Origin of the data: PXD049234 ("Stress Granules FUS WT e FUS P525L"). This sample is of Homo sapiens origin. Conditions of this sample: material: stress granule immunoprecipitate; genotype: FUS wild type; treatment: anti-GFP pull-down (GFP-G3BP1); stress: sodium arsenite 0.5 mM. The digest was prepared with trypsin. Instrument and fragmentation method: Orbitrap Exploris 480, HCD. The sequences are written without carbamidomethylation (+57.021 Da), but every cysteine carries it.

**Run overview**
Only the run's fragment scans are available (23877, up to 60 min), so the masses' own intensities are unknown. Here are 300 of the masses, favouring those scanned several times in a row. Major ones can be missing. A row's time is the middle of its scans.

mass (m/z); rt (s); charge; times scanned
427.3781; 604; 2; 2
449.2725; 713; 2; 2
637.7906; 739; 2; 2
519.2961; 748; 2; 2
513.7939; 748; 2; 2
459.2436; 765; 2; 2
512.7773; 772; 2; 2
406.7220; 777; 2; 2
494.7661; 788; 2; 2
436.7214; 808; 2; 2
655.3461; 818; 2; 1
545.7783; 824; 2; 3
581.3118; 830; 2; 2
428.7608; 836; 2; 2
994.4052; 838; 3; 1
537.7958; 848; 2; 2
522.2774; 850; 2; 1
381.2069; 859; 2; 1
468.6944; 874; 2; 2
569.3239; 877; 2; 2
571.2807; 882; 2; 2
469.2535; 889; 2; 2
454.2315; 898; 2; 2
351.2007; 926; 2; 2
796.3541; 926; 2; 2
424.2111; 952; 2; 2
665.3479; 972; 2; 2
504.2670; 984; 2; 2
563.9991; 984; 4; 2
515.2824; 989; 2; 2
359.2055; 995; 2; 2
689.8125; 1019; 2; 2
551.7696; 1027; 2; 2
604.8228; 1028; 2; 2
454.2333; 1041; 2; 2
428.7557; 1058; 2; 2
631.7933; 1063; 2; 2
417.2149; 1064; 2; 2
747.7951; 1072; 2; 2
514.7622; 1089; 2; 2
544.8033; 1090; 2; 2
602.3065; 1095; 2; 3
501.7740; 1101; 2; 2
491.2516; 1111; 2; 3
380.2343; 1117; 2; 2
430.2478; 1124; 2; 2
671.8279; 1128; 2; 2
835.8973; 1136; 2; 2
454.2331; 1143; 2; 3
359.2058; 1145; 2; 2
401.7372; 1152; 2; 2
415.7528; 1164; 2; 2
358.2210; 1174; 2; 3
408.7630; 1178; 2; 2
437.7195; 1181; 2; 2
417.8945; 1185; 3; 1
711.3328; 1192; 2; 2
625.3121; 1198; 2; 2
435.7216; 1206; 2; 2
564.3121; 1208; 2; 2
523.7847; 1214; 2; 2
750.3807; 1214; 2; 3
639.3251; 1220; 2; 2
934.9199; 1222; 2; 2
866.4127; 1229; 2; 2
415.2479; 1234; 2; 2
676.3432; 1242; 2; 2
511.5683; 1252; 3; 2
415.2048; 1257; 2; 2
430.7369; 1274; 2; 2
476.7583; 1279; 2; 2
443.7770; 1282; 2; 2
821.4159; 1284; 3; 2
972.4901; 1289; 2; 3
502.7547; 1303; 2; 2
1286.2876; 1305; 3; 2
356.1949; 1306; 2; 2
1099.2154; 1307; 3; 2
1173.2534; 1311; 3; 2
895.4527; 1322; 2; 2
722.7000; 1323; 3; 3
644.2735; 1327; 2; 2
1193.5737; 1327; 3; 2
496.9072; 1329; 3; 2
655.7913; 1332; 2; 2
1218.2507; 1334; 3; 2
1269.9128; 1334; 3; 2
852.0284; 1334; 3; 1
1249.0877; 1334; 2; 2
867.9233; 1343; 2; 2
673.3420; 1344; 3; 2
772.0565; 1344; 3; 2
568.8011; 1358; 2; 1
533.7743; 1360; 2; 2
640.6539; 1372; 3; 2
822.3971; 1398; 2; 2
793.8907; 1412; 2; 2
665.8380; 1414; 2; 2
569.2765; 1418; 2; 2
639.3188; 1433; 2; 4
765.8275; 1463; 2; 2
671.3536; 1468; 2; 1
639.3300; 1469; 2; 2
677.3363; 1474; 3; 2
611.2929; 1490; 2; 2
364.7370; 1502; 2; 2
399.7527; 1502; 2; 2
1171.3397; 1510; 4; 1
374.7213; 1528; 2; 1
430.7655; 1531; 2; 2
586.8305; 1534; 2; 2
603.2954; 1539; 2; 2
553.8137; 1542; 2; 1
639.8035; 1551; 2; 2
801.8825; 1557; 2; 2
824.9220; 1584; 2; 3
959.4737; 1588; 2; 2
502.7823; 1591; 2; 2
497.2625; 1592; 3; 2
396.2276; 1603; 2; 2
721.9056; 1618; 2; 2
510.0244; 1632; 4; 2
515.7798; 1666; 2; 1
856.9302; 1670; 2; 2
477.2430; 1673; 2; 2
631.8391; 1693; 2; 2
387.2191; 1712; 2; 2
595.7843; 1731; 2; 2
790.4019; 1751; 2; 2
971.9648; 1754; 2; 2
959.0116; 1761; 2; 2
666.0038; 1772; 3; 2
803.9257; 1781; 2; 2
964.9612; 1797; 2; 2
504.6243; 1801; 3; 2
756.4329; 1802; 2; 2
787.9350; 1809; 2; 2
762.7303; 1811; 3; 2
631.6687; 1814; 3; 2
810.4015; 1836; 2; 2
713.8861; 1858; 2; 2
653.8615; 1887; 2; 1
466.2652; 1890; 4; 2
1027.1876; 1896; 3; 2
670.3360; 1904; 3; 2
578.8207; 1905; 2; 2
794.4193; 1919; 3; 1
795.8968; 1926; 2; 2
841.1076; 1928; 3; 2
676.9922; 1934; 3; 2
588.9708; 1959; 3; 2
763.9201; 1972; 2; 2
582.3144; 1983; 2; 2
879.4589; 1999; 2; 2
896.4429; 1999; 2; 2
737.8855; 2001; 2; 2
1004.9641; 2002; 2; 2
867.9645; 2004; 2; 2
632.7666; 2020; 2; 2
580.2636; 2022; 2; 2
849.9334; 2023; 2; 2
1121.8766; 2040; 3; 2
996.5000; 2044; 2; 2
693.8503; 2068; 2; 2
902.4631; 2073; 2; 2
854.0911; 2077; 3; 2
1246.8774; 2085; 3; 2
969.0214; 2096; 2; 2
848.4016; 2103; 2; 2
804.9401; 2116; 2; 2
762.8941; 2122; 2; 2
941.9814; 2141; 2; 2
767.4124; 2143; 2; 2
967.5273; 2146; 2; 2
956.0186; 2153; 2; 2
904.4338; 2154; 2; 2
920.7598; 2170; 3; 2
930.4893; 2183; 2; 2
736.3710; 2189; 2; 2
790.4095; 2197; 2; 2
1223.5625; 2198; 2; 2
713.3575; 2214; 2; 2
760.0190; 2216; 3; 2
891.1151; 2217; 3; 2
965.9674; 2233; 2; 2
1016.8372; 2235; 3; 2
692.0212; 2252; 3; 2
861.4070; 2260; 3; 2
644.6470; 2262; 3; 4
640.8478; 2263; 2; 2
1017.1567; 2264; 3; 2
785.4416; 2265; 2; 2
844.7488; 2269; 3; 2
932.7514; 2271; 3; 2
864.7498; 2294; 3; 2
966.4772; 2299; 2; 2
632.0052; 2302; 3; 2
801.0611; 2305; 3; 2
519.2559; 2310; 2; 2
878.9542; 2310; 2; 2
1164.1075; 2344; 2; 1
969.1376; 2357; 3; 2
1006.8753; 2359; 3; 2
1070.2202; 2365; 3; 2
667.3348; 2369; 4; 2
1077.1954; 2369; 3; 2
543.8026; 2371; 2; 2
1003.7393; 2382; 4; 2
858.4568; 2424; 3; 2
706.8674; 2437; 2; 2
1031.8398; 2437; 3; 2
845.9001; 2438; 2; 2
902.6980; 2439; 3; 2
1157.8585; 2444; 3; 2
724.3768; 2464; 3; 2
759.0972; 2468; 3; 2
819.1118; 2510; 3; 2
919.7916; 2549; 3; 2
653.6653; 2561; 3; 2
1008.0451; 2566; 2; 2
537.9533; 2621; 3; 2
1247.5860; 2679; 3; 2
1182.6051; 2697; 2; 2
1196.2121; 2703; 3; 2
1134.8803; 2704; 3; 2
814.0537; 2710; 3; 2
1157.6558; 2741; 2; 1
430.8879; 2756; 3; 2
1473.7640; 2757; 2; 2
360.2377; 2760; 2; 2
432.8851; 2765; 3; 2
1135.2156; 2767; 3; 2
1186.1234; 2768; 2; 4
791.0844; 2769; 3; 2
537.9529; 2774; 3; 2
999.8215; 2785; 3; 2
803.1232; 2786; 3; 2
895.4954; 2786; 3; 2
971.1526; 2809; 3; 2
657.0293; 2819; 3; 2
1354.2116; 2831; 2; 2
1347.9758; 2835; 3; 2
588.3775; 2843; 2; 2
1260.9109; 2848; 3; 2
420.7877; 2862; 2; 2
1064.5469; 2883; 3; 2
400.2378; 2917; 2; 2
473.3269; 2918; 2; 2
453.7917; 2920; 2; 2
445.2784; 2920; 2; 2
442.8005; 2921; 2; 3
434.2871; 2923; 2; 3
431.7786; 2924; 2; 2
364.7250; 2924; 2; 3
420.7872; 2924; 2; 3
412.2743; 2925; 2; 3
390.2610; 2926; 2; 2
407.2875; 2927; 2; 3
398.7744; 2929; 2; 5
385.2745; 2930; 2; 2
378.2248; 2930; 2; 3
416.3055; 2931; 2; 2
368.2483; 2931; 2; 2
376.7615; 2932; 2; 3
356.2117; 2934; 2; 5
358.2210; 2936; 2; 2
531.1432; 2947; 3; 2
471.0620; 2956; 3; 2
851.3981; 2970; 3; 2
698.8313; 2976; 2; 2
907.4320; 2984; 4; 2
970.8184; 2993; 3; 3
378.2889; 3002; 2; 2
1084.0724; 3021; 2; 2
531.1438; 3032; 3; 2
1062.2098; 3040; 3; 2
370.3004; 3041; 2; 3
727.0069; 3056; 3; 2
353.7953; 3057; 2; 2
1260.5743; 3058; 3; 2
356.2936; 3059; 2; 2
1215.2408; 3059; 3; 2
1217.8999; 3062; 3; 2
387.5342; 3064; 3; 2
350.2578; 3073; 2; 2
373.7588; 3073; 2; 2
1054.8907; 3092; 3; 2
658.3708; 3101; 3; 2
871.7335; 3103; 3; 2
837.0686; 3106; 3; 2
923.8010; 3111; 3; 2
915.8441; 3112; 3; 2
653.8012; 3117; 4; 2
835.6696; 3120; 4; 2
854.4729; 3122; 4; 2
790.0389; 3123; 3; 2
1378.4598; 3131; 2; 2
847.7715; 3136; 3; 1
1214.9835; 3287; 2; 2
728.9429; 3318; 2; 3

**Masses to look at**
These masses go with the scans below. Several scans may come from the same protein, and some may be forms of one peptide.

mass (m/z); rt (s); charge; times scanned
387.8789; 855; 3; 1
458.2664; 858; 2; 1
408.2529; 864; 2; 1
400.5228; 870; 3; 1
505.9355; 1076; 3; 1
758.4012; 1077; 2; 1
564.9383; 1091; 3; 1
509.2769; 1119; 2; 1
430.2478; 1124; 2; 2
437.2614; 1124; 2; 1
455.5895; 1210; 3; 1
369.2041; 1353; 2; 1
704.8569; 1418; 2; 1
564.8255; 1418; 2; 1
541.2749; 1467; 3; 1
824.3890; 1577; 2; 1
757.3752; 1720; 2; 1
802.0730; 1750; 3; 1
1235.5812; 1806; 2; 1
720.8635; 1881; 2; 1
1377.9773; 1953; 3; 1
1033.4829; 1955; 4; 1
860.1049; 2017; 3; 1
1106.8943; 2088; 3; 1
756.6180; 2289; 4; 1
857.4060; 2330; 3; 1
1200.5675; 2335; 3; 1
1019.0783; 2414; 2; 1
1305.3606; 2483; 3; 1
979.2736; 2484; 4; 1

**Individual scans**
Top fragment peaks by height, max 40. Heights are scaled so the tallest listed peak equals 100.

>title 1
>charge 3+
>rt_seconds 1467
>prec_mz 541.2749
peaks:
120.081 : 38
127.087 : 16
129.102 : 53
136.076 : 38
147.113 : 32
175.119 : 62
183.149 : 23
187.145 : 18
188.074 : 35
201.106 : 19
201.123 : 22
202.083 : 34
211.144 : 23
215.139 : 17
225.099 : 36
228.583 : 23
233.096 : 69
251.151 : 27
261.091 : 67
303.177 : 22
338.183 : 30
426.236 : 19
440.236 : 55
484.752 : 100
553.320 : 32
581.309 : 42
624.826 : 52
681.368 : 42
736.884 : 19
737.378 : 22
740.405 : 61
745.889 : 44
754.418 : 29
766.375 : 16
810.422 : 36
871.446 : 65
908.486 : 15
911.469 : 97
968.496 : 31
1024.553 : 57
Assignment: MEISHLTQELHQR [0.99]
Source protein: Centrosomal protein of 63 kDa (CEP63, Q96MT8)
Ion assignments:
y1: 175.119
y2: 303.177
y3: 440.236
y4: 553.320
y6: 810.422
y7: 911.469
y8: 1024.553
y9++: 581.309
y10++: 624.826
y11++: 681.368
y12++: 745.889
b2: 261.091
y12-H2O++: 736.884
y12-NH3++: 737.378
a2: 233.096
int. LT-CO: 187.145
int. IS: 201.123
int. LT: 215.139
int. SH: 225.099
int. HL: 251.151
int. ISH: 338.183

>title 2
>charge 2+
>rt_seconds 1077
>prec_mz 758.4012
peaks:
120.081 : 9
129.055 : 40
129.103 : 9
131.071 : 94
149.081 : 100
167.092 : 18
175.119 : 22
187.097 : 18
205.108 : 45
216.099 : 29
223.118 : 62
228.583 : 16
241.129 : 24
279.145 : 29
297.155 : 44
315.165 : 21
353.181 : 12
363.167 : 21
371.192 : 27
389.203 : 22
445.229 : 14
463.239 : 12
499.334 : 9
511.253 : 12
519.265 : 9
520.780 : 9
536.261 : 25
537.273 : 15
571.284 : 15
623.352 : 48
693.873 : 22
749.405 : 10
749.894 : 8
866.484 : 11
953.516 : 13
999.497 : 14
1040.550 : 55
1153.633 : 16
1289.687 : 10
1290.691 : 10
Assignment: TNFISSHTEKPVR [0.99]
Source protein: Activating signal cointegrator 1 complex subunit 3 (ASCC3, Q8N3C0)
Ion assignments:
y1: 175.119
y4: 499.334
y7: 866.484
y8: 953.516
y9: 1040.550
y9++: 520.780
y10: 1153.633
b2: 216.099
b3: 363.167
p-NH3++: 749.894
Imm-F: 120.081

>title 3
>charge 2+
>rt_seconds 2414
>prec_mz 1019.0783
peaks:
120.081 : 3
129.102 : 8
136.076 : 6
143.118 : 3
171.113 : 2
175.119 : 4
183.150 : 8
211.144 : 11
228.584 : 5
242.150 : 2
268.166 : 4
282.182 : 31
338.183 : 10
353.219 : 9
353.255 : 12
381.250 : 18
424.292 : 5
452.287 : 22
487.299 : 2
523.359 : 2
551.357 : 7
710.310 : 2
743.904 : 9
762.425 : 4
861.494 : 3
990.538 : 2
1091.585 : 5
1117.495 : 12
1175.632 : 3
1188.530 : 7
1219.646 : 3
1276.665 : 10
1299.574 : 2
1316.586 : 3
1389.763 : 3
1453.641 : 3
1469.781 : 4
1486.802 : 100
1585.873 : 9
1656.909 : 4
Assignment: AVPLAVPLGQTEVFQALQR [0.99]
Source protein: THO complex subunit 6 (THOC6, Q86W42)
Ion assignments:
y1: 175.119
y4: 487.299
y6: 762.425
y7: 861.494
y8: 990.538
y9: 1091.585
y10: 1219.646
y11: 1276.665
y13: 1486.802
y13++: 743.904
y14: 1585.873
y15: 1656.909
b2: 171.113
b3: 268.166
b4: 381.250
b5: 452.287
b6: 551.357
y13-NH3: 1469.781
a2: 143.118
a4: 353.255
a5: 424.292
a6: 523.359
int. PL-CO: 183.150
int. PL: 211.144
int. LQ: 242.150
int. PLA: 282.182
Imm-F: 120.081

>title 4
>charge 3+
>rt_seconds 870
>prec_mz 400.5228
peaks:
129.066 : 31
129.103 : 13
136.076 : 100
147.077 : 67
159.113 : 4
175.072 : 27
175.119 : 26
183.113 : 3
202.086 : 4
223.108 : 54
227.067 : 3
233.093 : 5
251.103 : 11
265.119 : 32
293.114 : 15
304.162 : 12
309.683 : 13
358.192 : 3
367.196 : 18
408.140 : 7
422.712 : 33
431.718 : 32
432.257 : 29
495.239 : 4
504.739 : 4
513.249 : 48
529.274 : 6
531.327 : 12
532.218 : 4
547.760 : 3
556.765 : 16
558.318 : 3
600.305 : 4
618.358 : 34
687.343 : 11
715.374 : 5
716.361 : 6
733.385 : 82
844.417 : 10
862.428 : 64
Assignment: SSYSEDIVGSR [0.50] or SSYESDIVGSR [0.45]
The peaks leave doubt about the order of one residue pair.
Source protein: NKAP-like protein (NKAPL, Q5M9Q1), if the peptide is right
Ion assignments for the leading candidate:
y1: 175.119
y5: 531.327
y8: 862.428
y8++: 431.718
y9++: 513.249
y10++: 556.765
b2: 175.072
y8-H2O: 844.417
y8-H2O++: 422.712
y9-NH3++: 504.739
y10-H2O++: 547.760
a2: 147.077
int. SY-CO: 223.108
int. SY-H2O: 233.093
int. SY: 251.103
Imm-Y: 136.076

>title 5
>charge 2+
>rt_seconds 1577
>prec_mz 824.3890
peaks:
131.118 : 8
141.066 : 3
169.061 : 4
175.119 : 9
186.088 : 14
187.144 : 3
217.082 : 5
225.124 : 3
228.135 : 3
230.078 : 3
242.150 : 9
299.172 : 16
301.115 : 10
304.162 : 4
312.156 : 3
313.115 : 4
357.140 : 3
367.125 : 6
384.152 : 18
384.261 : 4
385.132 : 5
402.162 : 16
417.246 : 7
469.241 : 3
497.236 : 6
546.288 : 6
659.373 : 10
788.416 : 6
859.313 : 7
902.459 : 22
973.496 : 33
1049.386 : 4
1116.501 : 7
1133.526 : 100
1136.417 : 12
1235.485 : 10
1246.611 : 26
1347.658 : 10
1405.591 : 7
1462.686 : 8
Assignment: ANDTICANELEIER [0.99]
Source protein: Centrosomal protein of 63 kDa (CEP63, Q96MT8)
Ion assignments:
y1: 175.119
y2: 304.162
y3: 417.246
y4: 546.288
y5: 659.373
y6: 788.416
y7: 902.459
y8: 973.496
y9: 1133.526
y10: 1246.611
y11: 1347.658
y12: 1462.686
b2: 186.088
b3: 301.115
b4: 402.162
y9-NH3: 1116.501
b2-NH3: 169.061
b4-H2O: 384.152
b4-NH3: 385.132
b5-H2O: 497.236
int. DT: 217.082
int. ND: 230.078

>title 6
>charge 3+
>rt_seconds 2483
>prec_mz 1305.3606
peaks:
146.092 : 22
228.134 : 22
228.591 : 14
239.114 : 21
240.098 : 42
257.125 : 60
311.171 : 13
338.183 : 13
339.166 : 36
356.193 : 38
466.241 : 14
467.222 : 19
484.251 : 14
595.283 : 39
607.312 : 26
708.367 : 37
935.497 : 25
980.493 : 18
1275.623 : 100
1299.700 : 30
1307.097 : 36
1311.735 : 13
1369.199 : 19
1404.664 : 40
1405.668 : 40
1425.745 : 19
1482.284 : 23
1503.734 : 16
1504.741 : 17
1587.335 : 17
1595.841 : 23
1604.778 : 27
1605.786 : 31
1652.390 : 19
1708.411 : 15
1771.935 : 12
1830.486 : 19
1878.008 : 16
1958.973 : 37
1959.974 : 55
Assignment: QQVQQLQVLLLQAHGGTLPGSITVEPSENLQSLMEK [0.90]
Source protein: Chromosome-associated kinesin KIF4A (KIF4A, O95239)
Ion assignments:
y5: 607.312
y11: 1275.623
y12: 1404.664
y13: 1503.734
y14: 1604.778
y18: 1958.973
b2: 257.125
b3: 356.193
b4: 484.251
b2-H2O: 239.114
b2-NH3: 240.098
b3-H2O: 338.183
b3-NH3: 339.166
b4-H2O: 466.241
b4-NH3: 467.222
b5-NH3: 595.283
b6-NH3: 708.367
b8-NH3: 935.497
int. QV: 228.134
y12 M+1: 1405.668
y13 M+1: 1504.741
y14 M+1: 1605.786
y18 M+1: 1959.974

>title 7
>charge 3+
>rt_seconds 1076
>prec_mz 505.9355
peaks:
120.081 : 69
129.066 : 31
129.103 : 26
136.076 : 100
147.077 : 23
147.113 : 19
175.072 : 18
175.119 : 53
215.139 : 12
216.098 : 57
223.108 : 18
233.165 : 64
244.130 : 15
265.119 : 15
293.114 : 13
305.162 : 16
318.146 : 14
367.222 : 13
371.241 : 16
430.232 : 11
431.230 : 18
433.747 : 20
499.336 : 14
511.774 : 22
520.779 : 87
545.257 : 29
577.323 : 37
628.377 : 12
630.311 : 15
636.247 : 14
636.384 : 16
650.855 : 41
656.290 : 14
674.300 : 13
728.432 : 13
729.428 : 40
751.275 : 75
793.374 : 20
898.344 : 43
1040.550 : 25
Same neutral mass as scan 2, in a different charge state and at about the same time. The peaks in common include that scan's b2, y1, y4, y9 and y9++.
Assignment: TNFISSHTEKPVR [0.99]
Source protein: Activating signal cointegrator 1 complex subunit 3 (ASCC3, Q8N3C0)
Ion assignments:
y1: 175.119
y3: 371.241
y4: 499.336
y5: 628.377
y6: 729.428
y7++: 433.747
y9: 1040.550
y9++: 520.779
y10++: 577.323
y11++: 650.855
b2: 216.098
y9-H2O++: 511.774
int. SS-CO: 147.077
int. SS: 175.072
Imm-F: 120.081

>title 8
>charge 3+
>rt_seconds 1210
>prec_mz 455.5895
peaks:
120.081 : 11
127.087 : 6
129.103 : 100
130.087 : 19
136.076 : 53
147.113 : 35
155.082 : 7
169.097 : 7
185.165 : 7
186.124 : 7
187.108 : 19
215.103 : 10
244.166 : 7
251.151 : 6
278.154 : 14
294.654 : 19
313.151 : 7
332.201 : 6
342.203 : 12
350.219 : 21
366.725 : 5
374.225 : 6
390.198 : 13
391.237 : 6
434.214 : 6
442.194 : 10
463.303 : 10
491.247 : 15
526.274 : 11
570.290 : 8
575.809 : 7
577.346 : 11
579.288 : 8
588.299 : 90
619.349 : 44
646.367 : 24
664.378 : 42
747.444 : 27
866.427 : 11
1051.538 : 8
Assignment: IVHINSIPTNEK [0.99]
Source protein: Synaptopodin-2 (SYNPO2, Q9UMS6)
Ion assignments:
y1: 147.113
y3: 390.198
y4: 491.247
y5: 588.299
y5++: 294.654
b3: 350.219
b4: 463.303
b5: 577.346
b6: 664.378
y1-H2O: 129.103
y1-NH3: 130.087
y5-H2O: 570.290
b6-H2O: 646.367
a2: 185.165
int. HI: 251.151
int. PTN: 313.151
int. PTNE: 442.194

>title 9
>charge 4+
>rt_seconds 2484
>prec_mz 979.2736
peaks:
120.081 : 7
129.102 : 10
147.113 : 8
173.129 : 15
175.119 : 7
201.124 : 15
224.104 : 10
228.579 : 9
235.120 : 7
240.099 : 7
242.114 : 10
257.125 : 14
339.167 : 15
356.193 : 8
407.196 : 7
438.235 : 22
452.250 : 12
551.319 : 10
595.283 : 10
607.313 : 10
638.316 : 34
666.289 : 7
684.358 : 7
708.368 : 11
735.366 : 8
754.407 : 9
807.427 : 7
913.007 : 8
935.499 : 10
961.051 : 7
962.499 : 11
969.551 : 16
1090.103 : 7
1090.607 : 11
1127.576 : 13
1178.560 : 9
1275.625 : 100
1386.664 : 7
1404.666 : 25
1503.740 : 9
The same neutral mass as scan 6, at another charge and at about the same time. Recurring here: that scan's b2, b3, y5, y11, y12 and y13.
Assignment: QQVQQLQVLLLQAHGGTLPGSITVEPSENLQSLMEK [0.90]
Source protein: Chromosome-associated kinesin KIF4A (KIF4A, O95239)
Ion assignments:
y1: 147.113
y3: 407.196
y5: 607.313
y6: 735.366
y8: 962.499
y10: 1178.560
y11: 1275.625
y11++: 638.316
y12: 1404.666
y13: 1503.740
b2: 257.125
b3: 356.193
y1-H2O: 129.102
y12-H2O: 1386.664
b2-NH3: 240.099
b3-NH3: 339.167
b5-NH3: 595.283
b6-NH3: 708.368
b8-NH3: 935.499
b17-H2O++: 913.007
b18-H2O++: 969.551
b21-H2O++: 1090.103
b21-NH3++: 1090.607
int. SI-CO: 173.129
int. SI: 201.124
int. PGS-H2O: 224.104
int. PGS: 242.114

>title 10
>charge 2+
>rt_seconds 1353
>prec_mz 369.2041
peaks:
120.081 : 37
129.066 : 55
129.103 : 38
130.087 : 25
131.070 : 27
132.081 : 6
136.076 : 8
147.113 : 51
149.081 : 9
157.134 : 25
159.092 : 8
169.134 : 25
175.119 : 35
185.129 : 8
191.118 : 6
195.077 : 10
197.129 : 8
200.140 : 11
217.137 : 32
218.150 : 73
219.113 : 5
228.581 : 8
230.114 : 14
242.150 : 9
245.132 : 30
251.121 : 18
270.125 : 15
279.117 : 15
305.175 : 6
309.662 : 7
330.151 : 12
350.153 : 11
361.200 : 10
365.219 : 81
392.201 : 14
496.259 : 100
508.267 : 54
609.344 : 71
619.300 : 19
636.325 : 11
Assignment: GALMFAK [0.99]
Source protein: Synaptopodin-2 (SYNPO2, Q9UMS6)
Ion assignments:
y1: 147.113
y2: 218.150
y3: 365.219
y4: 496.259
y5: 609.344
y5++: 305.175
b2: 129.066
b3: 242.150
y1-H2O: 129.103
y1-NH3: 130.087
y2-H2O: 200.140
int. AL-CO: 157.134
int. AL: 185.129
int. FA-CO: 191.118
int. LM-CO: 217.137
int. FA: 219.113
int. LM: 245.132
int. MF-CO: 251.121
int. MF: 279.117
int. MFA: 350.153
int. LMF: 392.201
Imm-F: 120.081

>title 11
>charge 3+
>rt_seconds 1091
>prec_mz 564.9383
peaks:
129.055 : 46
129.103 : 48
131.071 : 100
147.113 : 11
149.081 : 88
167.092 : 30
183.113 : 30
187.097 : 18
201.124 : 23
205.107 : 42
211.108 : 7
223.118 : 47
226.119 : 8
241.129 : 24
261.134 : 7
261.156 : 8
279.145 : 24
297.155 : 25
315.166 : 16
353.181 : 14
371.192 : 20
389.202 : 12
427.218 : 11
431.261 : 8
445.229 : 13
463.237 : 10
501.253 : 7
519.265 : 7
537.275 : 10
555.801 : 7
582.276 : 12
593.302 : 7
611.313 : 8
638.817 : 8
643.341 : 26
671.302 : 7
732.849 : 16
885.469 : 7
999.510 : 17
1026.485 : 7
Assignment: EVGMLHQQVEEHEK [0.90]
Source protein: Centrosomal protein of 63 kDa (CEP63, Q96MT8)
Ion assignments:
y1: 147.113
y5: 671.302
y8: 1026.485
y9++: 582.276
y10++: 638.817
y12++: 732.849
y1-H2O: 129.103
b2-H2O: 211.108
a2: 201.124
Likely co-fragmented peptide: KNELPDGLNK (2+), giving y2 261.156, y4 431.261, y6 643.341, y8 885.469, y9 999.510

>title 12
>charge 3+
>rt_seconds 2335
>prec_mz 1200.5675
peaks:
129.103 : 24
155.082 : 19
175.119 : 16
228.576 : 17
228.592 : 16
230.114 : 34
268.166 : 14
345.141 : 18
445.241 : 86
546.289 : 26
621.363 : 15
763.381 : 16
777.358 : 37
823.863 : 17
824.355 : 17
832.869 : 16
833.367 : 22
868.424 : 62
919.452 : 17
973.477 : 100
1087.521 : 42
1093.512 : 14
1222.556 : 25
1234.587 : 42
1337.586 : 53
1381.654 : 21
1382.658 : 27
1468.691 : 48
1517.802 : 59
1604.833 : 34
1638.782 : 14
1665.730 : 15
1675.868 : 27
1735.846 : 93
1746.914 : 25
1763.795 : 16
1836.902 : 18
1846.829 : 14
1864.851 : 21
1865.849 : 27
Assignment: TQDSEGSFKLEDPTEVTPGLSFFNPVCATPNSK [0.99]
Source protein: Chromosome-associated kinesin KIF4A (KIF4A, O95239) (or a close relative)
Ion assignments:
y4: 445.241
y5: 546.289
y7: 777.358
y9: 973.477
y10: 1087.521
y11: 1234.587
y12: 1381.654
y13: 1468.691
y15: 1638.782
y16: 1735.846
y16++: 868.424
y17: 1836.902
b2: 230.114
b3: 345.141
b10: 1093.512
b11: 1222.556
b12: 1337.586
b15++: 832.869
b16: 1763.795
b17: 1864.851
y1-H2O: 129.103
b15-H2O++: 823.863
b15-NH3++: 824.355
b17-H2O: 1846.829
int. PG: 155.082
int. PGL: 268.166
b15++ M+1: 833.367
y12 M+1: 1382.658
b17 M+1: 1865.849

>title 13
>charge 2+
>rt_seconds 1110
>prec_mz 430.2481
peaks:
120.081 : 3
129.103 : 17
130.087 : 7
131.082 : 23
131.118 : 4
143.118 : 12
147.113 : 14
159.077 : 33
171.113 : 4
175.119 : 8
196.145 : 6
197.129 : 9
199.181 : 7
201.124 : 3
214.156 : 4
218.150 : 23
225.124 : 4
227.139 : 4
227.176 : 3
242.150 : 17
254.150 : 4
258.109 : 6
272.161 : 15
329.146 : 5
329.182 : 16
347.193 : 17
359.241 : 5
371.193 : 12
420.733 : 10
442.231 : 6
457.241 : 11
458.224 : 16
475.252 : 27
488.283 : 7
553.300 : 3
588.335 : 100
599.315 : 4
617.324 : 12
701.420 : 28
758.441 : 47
Assignment: TGILQEAK [0.99]
Source protein: Synaptopodin-2 (SYNPO2, Q9UMS6)
Ion assignments:
y1: 147.113
y2: 218.150
y3: 347.193
y4: 475.252
y5: 588.335
y6: 701.420
y7: 758.441
b2: 159.077
b3: 272.161
y1-H2O: 129.103
y1-NH3: 130.087
y2-NH3: 201.124
y3-H2O: 329.182
y4-H2O: 457.241
y4-NH3: 458.224
b3-H2O: 254.150
a2: 131.082
int. GI-CO: 143.118
int. GI: 171.113
int. IL-CO: 199.181
int. LQ-CO: 214.156
int. IL: 227.176
int. LQ: 242.150
int. QE: 258.109
int. QEA: 329.146
int. LQE: 371.193
int. LQEA: 442.231

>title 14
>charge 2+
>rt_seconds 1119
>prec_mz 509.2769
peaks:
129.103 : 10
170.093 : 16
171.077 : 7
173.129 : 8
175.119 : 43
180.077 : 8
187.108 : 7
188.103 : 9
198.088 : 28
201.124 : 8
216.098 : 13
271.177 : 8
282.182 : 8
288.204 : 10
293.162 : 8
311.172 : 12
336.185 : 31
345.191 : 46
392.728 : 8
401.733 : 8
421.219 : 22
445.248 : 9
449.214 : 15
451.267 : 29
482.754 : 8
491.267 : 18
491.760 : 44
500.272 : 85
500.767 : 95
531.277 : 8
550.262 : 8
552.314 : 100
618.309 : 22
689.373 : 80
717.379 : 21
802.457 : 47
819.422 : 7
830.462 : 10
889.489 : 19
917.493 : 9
Assignment: QSLHTYLR [0.99]
Source protein: Nucleolar protein 56 (NOP56, O00567)
Ion assignments:
y1: 175.119
y2: 288.204
y3: 451.267
y4: 552.314
y5: 689.373
y5++: 345.191
y6: 802.457
y6++: 401.733
y7: 889.489
y7++: 445.248
b2: 216.098
y2-NH3: 271.177
y5-H2O++: 336.185
y6-H2O++: 392.728
b2-H2O: 198.088
b3-H2O: 311.172
b4-NH3: 449.214
b5-NH3: 550.262
a2: 188.103
p-H2O++: 500.272
p-NH3++: 500.767
int. SL-CO: 173.129
int. SL: 201.124

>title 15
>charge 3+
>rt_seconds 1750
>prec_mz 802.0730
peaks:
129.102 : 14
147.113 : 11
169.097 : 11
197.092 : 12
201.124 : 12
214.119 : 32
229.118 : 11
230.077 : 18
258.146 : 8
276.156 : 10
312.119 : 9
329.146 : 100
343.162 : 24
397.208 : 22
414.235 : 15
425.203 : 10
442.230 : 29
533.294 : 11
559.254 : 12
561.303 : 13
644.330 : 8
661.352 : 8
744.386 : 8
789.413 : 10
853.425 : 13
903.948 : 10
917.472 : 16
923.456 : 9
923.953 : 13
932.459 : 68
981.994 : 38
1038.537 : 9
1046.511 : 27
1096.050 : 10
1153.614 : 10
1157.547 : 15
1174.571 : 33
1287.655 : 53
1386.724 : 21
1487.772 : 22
Assignment: VNDLVGTSMTVLQEQQQKEEK [0.99]
Source protein: Centrosomal protein of 63 kDa (CEP63, Q96MT8)
Ion assignments:
y1: 147.113
y2: 276.156
y4: 533.294
y5: 661.352
y6: 789.413
y7: 917.472
y8: 1046.511
y9: 1174.571
y10: 1287.655
y10++: 644.330
y11: 1386.724
y12: 1487.772
y12++: 744.386
y14++: 853.425
y15++: 903.948
y16++: 932.459
y17++: 981.994
y18++: 1038.537
y19++: 1096.050
b2: 214.119
b3: 329.146
b4: 442.230
y1-H2O: 129.102
y2-H2O: 258.146
y9-NH3: 1157.547
y16-H2O++: 923.456
y16-NH3++: 923.953
b2-NH3: 197.092
b3-NH3: 312.119
b4-NH3: 425.203
a4: 414.235
int. TV: 201.124
int. DL: 229.118
int. ND: 230.077
int. NDL: 343.162

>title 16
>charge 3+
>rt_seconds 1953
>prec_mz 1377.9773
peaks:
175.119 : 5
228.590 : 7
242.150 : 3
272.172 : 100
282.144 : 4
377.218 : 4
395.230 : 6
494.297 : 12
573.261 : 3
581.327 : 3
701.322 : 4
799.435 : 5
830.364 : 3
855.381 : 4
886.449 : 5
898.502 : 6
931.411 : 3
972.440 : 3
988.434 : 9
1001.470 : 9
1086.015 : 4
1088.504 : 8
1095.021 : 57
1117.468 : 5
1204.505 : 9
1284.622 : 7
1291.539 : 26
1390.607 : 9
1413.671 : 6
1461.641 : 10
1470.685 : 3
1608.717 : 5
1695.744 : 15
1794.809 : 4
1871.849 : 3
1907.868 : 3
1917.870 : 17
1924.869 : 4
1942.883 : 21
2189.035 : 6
Assignment: LQAGKECVDSPVEGGQSEAPPSLVSFAVSSEGTEQGEDPR isolated at M+1 [0.99]
Source protein: Synaptopodin-2 (SYNPO2, Q9UMS6)
Ion assignments:
y1: 175.119
y2: 272.172
y5: 573.261
y6: 701.322
y7: 830.364
y8: 931.411
y9: 988.434
y10: 1117.468
y11: 1204.505
y12: 1291.539
y13: 1390.607
y14: 1461.641
y15: 1608.717
y16: 1695.744
y17: 1794.809
y21: 2189.035
y21++: 1095.021
b2: 242.150
b8: 886.449
b9: 1001.470
b10: 1088.504
b12: 1284.622
b13: 1413.671
b14: 1470.685
b18: 1871.849
b19: 1942.883
y21-H2O++: 1086.015
b19-H2O: 1924.869
int. PPS: 282.144
int. PPSL: 395.230
int. PPSLV: 494.297
int. PPSLVS: 581.327

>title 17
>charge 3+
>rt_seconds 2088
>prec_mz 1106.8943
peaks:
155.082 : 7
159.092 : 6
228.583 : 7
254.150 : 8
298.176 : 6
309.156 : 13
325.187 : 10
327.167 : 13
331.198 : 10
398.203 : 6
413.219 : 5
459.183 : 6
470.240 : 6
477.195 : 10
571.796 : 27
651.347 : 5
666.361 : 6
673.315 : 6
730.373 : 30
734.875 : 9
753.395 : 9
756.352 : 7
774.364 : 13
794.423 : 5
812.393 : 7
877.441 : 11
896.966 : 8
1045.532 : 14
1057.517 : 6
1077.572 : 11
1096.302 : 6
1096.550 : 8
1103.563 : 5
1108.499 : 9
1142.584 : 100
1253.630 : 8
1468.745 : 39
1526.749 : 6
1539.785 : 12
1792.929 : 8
Assignment: SSSSQPVTPVSPVWSPGVAPTQPPAFPTSNPSK [0.90]
Source protein: Synaptopodin-2 (SYNPO2, Q9UMS6)
Ion assignments:
y3: 331.198
y7: 730.373
y8: 877.441
y10: 1045.532
y11: 1142.584
y11++: 571.796
y14: 1468.745
y14++: 734.875
y15: 1539.785
y18: 1792.929
y18++: 896.966
b5: 477.195
b7: 673.315
b8: 774.364
b11: 1057.517
b13: 1253.630
b15: 1526.749
b5-H2O: 459.183
b8-H2O: 756.352
int. PG: 155.082
int. PGV: 254.150
int. PVT: 298.176
int. PTQ-H2O: 309.156
int. QPV: 325.187
int. PTQ: 327.167
int. APTQ: 398.203
int. PPAF: 413.219
int. SPVW: 470.240
int. PVSPVW: 666.361
Imm-W: 159.092

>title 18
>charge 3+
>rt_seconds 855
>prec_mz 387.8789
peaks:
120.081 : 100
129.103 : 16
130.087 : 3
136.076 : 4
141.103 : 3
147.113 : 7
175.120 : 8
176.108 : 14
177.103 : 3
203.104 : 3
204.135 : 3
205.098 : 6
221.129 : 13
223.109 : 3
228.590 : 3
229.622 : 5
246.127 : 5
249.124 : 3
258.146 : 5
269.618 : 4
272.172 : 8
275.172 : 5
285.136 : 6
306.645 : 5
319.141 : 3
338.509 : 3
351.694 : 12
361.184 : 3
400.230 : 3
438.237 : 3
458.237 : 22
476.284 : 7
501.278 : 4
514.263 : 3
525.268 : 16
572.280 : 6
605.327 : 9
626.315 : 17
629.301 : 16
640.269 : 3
Assignment: KSGVTIQESGR [0.55] or anything else [0.45]
Source protein: a variant or close relative of Synaptopodin-2 (SYNPO2, Q9UMS6), if the peptide is right
Ion assignments:
y1: 175.120
Likely co-fragmented peptide: FGNPGER (2+), giving b2 205.098, b3 319.141, y3 361.184, y4 458.237, y5 572.280, y6 629.301

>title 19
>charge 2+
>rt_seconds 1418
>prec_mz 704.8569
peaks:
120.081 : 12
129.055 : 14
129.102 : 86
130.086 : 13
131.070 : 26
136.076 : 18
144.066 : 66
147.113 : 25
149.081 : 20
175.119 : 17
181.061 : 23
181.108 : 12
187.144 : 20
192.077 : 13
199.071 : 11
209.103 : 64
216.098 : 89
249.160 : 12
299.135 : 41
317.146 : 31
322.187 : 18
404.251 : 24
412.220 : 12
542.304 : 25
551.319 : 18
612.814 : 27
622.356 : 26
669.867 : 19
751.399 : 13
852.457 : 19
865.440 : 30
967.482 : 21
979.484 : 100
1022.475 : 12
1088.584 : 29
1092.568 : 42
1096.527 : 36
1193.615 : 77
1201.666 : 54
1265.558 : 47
Assignment: SQTINNEAFSGIK [0.99]
Source protein: Tudor domain-containing protein 3 (TDRD3, Q9H7E2)
Ion assignments:
y1: 147.113
y4: 404.251
y5: 551.319
y6: 622.356
y7: 751.399
y8: 865.440
y9: 979.484
y10: 1092.568
y11: 1193.615
b2: 216.098
b3: 317.146
y1-H2O: 129.102
y1-NH3: 130.086
b2-NH3: 199.071
b3-H2O: 299.135
b4-H2O: 412.220
Imm-F: 120.081

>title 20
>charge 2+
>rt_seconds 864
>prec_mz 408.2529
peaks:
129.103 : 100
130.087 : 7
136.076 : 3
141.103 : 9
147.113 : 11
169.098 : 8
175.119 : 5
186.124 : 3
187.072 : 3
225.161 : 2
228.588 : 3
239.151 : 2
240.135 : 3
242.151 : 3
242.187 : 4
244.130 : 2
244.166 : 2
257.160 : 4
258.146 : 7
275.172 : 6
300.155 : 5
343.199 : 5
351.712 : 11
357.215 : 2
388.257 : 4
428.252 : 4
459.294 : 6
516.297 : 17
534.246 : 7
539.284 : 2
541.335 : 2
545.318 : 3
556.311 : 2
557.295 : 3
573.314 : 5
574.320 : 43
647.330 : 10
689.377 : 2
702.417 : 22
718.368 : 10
Assignment: LKDALQK [0.99]
Source protein: Chromosome-associated kinesin KIF4A (KIF4A, O95239) (or a close relative)
Ion assignments:
y1: 147.113
y2: 275.172
y3: 388.257
y4: 459.294
y5: 574.320
y6: 702.417
y6++: 351.712
b2: 242.187
b3: 357.215
b4: 428.252
b5: 541.335
y1-H2O: 129.103
y1-NH3: 130.087
y2-H2O: 257.160
y2-NH3: 258.146
y5-H2O: 556.311
y5-NH3: 557.295
y6-NH3++: 343.199
b2-NH3: 225.161
int. DA: 187.072
int. LQ: 242.151
int. KD: 244.130
int. DAL: 300.155

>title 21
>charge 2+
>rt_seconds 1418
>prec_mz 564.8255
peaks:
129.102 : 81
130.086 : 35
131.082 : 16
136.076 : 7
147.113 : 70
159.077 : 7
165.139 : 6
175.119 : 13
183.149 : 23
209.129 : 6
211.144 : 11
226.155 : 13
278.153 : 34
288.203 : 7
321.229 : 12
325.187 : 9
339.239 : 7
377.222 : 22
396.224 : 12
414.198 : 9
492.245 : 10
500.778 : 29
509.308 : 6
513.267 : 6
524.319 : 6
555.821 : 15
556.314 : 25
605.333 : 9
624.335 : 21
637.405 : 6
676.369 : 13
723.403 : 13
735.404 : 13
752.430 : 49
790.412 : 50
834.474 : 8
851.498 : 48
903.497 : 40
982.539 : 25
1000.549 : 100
Assignment: KPLNALDVMK [0.99]
Source protein: Synaptopodin-2 (SYNPO2, Q9UMS6)
Ion assignments:
y1: 147.113
y2: 278.153
y3: 377.222
y4: 492.245
y5: 605.333
y6: 676.369
y7: 790.412
y8: 903.497
y9: 1000.549
y9++: 500.778
b2: 226.155
b3: 339.239
b5: 524.319
b6: 637.405
b7: 752.430
b8: 851.498
b9: 982.539
y1-H2O: 129.102
y1-NH3: 130.086
b2-NH3: 209.129
b3-H2O: 321.229
b7-NH3: 735.404
b8-NH3: 834.474
p-H2O++: 555.821
p-NH3++: 556.314
int. PL-CO: 183.149
int. PL: 211.144
int. PLN: 325.187
int. PLNA: 396.224
int. NALD: 414.198
int. PLNAL: 509.308
int. PLNALD: 624.335

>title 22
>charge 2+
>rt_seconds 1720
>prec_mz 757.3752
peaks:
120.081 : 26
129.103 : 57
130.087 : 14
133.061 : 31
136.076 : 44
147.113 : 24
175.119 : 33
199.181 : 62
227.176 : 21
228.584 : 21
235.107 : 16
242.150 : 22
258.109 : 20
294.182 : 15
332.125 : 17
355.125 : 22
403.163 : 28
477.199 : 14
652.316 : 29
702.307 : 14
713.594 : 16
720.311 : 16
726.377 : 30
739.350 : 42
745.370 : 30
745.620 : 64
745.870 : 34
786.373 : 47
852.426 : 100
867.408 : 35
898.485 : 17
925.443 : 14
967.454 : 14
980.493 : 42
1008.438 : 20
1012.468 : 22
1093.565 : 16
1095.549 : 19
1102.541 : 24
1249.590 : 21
Assignment: DFSALLQSPGDAHR [0.90]
Source protein: Protein KHNYN (KHNYN, O15037)
Ion assignments:
y1: 175.119
y6: 652.316
y7: 739.350
y8: 867.408
y9: 980.493
b3-H2O: 332.125
b4-H2O: 403.163
a2: 235.107
Imm-F: 120.081

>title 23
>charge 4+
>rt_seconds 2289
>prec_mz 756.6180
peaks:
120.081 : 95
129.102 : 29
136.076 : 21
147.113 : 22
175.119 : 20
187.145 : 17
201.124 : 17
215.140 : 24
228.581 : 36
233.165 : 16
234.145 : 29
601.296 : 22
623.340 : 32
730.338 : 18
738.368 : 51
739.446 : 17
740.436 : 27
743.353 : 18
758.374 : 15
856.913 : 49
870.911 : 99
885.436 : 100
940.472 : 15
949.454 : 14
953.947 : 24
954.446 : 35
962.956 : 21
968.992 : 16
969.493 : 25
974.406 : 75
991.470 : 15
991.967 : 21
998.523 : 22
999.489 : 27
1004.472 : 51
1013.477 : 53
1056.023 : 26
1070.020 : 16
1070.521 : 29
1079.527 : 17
Assignment: IRSEDEEDLGNARPSAPSTLFDFLESK [0.99]
Source protein: Tudor domain-containing protein 3 (TDRD3, Q9H7E2)
Ion assignments:
y1: 147.113
y2: 234.145
y5: 623.340
y6: 738.368
y7: 885.436
y8: 998.523
y18++: 968.992
b5: 601.296
b6: 730.338
b8: 974.406
b13++: 743.353
b16++: 870.911
b18++: 962.956
b19++: 1013.477
b20++: 1070.020
y1-H2O: 129.102
b18-H2O++: 953.947
b18-NH3++: 954.446
b19-H2O++: 1004.472
int. TL-CO: 187.145
int. TL: 215.140
Imm-F: 120.081
y18++ M+1: 969.493
b20++ M+1: 1070.521

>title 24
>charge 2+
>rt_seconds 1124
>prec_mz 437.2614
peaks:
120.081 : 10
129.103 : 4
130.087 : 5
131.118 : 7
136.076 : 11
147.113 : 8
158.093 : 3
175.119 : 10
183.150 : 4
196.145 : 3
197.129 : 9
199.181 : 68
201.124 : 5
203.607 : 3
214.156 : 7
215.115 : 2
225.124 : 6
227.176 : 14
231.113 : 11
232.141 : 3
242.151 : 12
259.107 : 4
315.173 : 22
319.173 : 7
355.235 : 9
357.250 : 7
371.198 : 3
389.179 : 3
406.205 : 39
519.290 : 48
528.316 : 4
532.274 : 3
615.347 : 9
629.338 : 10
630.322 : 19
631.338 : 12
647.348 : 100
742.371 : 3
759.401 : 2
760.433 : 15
Assignment: IIQISSGR [0.99]
Source protein: Synaptopodin-2 (SYNPO2, Q9UMS6)
Ion assignments:
y1: 175.119
y2: 232.141
y3: 319.173
y4: 406.205
y4++: 203.607
y5: 519.290
y6: 647.348
y7: 760.433
b2: 227.176
b3: 355.235
y1-NH3: 158.093
y2-NH3: 215.115
y4-NH3: 389.179
y6-H2O: 629.338
y6-NH3: 630.322
y6-H2O++: 315.173
a2: 199.181
int. IS: 201.124
int. IQ-CO: 214.156
int. IQ: 242.151

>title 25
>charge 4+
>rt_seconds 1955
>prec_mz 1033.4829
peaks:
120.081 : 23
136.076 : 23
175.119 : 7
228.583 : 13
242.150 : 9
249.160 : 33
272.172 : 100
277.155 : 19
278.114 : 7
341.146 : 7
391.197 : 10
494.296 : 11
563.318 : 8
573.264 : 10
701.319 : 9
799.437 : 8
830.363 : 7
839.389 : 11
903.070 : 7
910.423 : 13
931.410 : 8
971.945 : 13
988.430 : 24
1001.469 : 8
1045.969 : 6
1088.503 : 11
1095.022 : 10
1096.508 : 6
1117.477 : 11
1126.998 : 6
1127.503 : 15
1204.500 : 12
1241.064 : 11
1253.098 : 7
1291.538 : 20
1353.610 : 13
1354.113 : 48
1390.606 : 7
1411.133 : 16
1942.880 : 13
Assignment: LQAGKECVDSPVEGGQSEAPPSLVSFAVSSEGTEQGEDPR [0.90]
Source protein: Synaptopodin-2 (SYNPO2, Q9UMS6)
Ion assignments:
y1: 175.119
y2: 272.172
y5: 573.264
y6: 701.319
y7: 830.363
y8: 931.410
y9: 988.430
y10: 1117.477
y11: 1204.500
y12: 1291.538
y13: 1390.606
y21++: 1095.022
b2: 242.150
b9: 1001.469
b10: 1088.503
b19: 1942.880
b19++: 971.945
b25-H2O++: 1253.098
int. PPSLV: 494.296
Imm-F: 120.081
Likely co-fragmented peptide: LYNPENIYLSEHGGGAGNNWASGFSQGEK (3+), giving b2 277.155, b3 391.197, y8 839.389, y9 910.423, y10 1096.508

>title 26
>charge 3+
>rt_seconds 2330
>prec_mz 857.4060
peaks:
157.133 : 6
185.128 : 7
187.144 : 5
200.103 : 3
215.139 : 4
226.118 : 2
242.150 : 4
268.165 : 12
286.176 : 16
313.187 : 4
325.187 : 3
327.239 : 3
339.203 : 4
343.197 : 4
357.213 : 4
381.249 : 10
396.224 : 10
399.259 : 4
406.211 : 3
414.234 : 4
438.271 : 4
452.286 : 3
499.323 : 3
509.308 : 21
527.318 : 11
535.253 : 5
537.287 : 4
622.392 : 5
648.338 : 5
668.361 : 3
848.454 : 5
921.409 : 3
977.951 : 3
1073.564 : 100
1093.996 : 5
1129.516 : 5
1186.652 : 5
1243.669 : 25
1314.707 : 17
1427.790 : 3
Assignment: AAGLATMISTMRPDIDNMDEYVR [0.60] or anything else [0.40]
Source protein: Splicing factor 3B subunit 1 (SF3B1, O75533), if the peptide is right
Ion assignments:
y15++: 921.409
y16++: 977.951
y18++: 1093.996
y19++: 1129.516
b3: 200.103
b4: 313.187
Likely co-fragmented peptide: AITIAGIPQSIIECVK (2+), giving b2 185.128, b3 286.176, b4 399.259, y3 406.211, b6 527.318, y4 535.253, y5 648.338, y7 848.454, y9 1073.564, y10 1186.652, y11 1243.669, y12 1314.707, y13 1427.790

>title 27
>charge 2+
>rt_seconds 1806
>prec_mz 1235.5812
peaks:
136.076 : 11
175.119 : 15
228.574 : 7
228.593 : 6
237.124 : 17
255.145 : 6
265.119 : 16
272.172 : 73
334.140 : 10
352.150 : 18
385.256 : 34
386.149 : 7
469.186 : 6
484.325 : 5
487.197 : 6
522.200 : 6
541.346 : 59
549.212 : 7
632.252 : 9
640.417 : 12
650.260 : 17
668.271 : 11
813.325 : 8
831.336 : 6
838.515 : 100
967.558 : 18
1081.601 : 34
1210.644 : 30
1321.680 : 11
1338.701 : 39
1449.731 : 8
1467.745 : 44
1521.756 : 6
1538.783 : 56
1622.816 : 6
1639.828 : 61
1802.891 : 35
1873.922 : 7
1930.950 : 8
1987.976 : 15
Assignment: TYSMGGAYTAEQENEPTVGVIPR [0.99]
Source protein: Chromosome-associated kinesin KIF4A (KIF4A, O95239)
Ion assignments:
y1: 175.119
y2: 272.172
y3: 385.256
y4: 484.325
y5: 541.346
y6: 640.417
y8: 838.515
y9: 967.558
y10: 1081.601
y11: 1210.644
y12: 1338.701
y13: 1467.745
y14: 1538.783
y15: 1639.828
y16: 1802.891
y17: 1873.922
y18: 1930.950
y19: 1987.976
b2: 265.119
b3: 352.150
b7: 668.271
b8: 831.336
y2-NH3: 255.145
y12-NH3: 1321.680
y13-H2O: 1449.731
y14-NH3: 1521.756
y15-NH3: 1622.816
b3-H2O: 334.140
b5-H2O: 522.200
b7-H2O: 650.260
b8-H2O: 813.325
a2: 237.124
Imm-Y: 136.076

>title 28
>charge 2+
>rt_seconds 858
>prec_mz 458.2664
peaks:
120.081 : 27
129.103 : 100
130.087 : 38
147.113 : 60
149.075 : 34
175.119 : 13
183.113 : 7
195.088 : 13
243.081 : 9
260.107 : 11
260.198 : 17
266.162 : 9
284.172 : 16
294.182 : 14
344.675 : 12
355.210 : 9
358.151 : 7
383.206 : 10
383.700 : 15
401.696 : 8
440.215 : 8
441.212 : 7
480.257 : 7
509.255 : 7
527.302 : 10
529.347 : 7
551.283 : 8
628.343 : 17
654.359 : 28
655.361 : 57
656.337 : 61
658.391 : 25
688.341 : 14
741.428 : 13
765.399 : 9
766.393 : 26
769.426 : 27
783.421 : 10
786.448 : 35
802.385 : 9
Assignment: IREQELK [0.65] or QRLEELK [0.20] or anything else [0.15]
The fragments do not clearly separate these candidates.
Source protein: Centrosomal protein of 63 kDa (CEP63, Q96MT8), if the peptide is right
Ion assignments for the leading candidate:
y1: 147.113
y2: 260.198
b4: 527.302
b5: 656.337
b6: 769.426
y1-H2O: 129.103
y1-NH3: 130.087
a5: 628.343
a6: 741.428

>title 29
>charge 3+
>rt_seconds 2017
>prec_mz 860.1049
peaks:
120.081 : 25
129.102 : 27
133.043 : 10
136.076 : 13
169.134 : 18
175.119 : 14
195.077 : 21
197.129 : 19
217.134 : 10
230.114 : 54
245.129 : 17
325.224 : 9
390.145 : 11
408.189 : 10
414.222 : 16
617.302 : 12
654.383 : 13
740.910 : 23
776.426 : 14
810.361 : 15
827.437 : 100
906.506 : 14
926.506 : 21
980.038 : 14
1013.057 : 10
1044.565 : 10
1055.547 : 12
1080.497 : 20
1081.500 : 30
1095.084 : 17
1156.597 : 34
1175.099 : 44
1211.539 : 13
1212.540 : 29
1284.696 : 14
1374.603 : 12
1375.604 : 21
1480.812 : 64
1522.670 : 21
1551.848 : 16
Assignment: TQCTEFFLAPVKTEVPLAENQR [0.99]
Source protein: Synaptopodin-2 (SYNPO2, Q9UMS6)
Ion assignments:
y1: 175.119
y5: 617.302
y7: 827.437
y7++: 414.222
y8: 926.506
y9: 1055.547
y10: 1156.597
y11: 1284.696
y13: 1480.812
y13++: 740.910
y14: 1551.848
y14++: 776.426
y16++: 906.506
y17++: 980.038
y18++: 1044.565
y19++: 1095.084
y20++: 1175.099
b2: 230.114
b3: 390.145
int. PV-CO: 169.134
int. PV: 197.129
int. PVK: 325.224
int. PVKTEV: 654.383
Imm-F: 120.081
Imm-C(cam): 133.043

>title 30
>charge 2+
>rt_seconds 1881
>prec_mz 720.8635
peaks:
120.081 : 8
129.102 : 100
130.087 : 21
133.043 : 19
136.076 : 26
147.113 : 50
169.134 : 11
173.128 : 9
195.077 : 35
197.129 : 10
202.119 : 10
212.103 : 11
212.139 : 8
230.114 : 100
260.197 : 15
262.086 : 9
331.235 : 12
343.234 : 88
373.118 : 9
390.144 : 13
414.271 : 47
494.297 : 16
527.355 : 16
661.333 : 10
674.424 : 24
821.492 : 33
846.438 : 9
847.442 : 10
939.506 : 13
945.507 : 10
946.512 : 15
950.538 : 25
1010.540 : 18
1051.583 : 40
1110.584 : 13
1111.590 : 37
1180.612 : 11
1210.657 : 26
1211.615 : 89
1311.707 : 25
Compared with scan 29, the neutral mass is about 1137.58 Da lighter. The peaks in common include scan 29's b2 and b3. Shifted by that mass: that scan's y11 to 147.113 (y1 here), y13 to 343.234 (y3 here), y14 to 414.271 (y4 here).
Assignment: TQCTEFFLAPVK [0.99]
Source protein: Synaptopodin-2 (SYNPO2, Q9UMS6)
Ion assignments:
y1: 147.113
y3: 343.234
y4: 414.271
y5: 527.355
y6: 674.424
y7: 821.492
y8: 950.538
y9: 1051.583
y10: 1211.615
b2: 230.114
b3: 390.144
y1-H2O: 129.102
y1-NH3: 130.087
y11-H2O++: 661.333
b2-H2O: 212.103
b3-NH3: 373.118
a2: 202.119
int. PV-CO: 169.134
int. PV: 197.129
int. CT: 262.086
Imm-F: 120.081
Imm-C(cam): 133.043
Likely co-fragmented peptide: KTVTAMDVVYALK (2+), giving y2 260.197, y3 331.235, y4 494.297, b8 846.438, b9 945.507, y10 1110.584

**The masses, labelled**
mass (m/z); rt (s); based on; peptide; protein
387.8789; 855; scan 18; KSGVTIQESGR (uncertain); a variant or close relative of SYNPO2, if the peptide is right
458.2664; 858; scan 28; IREQELK (uncertain); CEP63, if the peptide is right
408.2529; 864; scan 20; LKDALQK; KIF4A (or a close relative)
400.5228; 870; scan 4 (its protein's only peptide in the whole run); SSYSEDIVGSR (uncertain); NKAPL, if the peptide is right (rests on one peptide)
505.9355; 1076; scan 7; TNFISSHTEKPVR; ASCC3
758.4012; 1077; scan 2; TNFISSHTEKPVR; ASCC3
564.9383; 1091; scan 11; EVGMLHQQVEEHEK; CEP63
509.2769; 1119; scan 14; QSLHTYLR; NOP56
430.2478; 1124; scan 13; TGILQEAK; SYNPO2
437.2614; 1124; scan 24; IIQISSGR; SYNPO2
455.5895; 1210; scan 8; IVHINSIPTNEK; SYNPO2
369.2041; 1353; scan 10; GALMFAK; SYNPO2
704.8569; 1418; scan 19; SQTINNEAFSGIK; TDRD3
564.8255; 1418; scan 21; KPLNALDVMK; SYNPO2
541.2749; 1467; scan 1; MEISHLTQELHQR; CEP63
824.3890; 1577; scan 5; ANDTICANELEIER; CEP63
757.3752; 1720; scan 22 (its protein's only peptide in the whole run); DFSALLQSPGDAHR; KHNYN (rests on one peptide)
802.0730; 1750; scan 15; VNDLVGTSMTVLQEQQQKEEK; CEP63
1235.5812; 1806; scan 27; TYSMGGAYTAEQENEPTVGVIPR; KIF4A
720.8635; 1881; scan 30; TQCTEFFLAPVK; SYNPO2
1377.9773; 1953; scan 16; LQAGKECVDSPVEGGQSEAPPSLVSFAVSSEGTEQGEDPR isolated at M+1; SYNPO2
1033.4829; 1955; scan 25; LQAGKECVDSPVEGGQSEAPPSLVSFAVSSEGTEQGEDPR; SYNPO2
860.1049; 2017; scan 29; TQCTEFFLAPVKTEVPLAENQR; SYNPO2
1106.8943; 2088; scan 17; SSSSQPVTPVSPVWSPGVAPTQPPAFPTSNPSK; SYNPO2
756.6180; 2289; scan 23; IRSEDEEDLGNARPSAPSTLFDFLESK; TDRD3
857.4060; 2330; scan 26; AAGLATMISTMRPDIDNMDEYVR (uncertain); SF3B1, if the peptide is right
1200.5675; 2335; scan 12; TQDSEGSFKLEDPTEVTPGLSFFNPVCATPNSK; KIF4A (or a close relative)
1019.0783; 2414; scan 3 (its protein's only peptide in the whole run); AVPLAVPLGQTEVFQALQR; THOC6 (rests on one peptide)
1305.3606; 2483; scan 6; QQVQQLQVLLLQAHGGTLPGSITVEPSENLQSLMEK; KIF4A
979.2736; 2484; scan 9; QQVQQLQVLLLQAHGGTLPGSITVEPSENLQSLMEK; KIF4A

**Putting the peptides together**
- Scans 1, 5, 11 and 15: 4 peptides of Centrosomal protein of 63 kDa (CEP63, Q96MT8). These scans cover residues 74-87, 216-229, 234-254 and 415-427 of its 703 residues. Scan 28 may belong here too.
- Scans 6, 9, 12, 20 and 27: 4 peptides of Chromosome-associated kinesin KIF4A (KIF4A, O95239). These scans cover residues 95-117, 356-391, 714-720 and 1133-1165 of its 1232 residues. 2 of the peptides could also come from a close relative.
- Scans 8, 10, 13, 16, 17, 21, 24, 25, 29 and 30: 9 peptides of Synaptopodin-2 (SYNPO2, Q9UMS6). These scans cover residues 126-147, 238-249, 259-266, 301-340, 491-497, 681-688, 767-799 and 957-966 of its 1093 residues. Scan 18 may belong here too.
- Scans 19 and 23: 2 peptides of Tudor domain-containing protein 3 (TDRD3, Q9H7E2). These scans cover residues 254-280 and 458-470 of its 651 residues.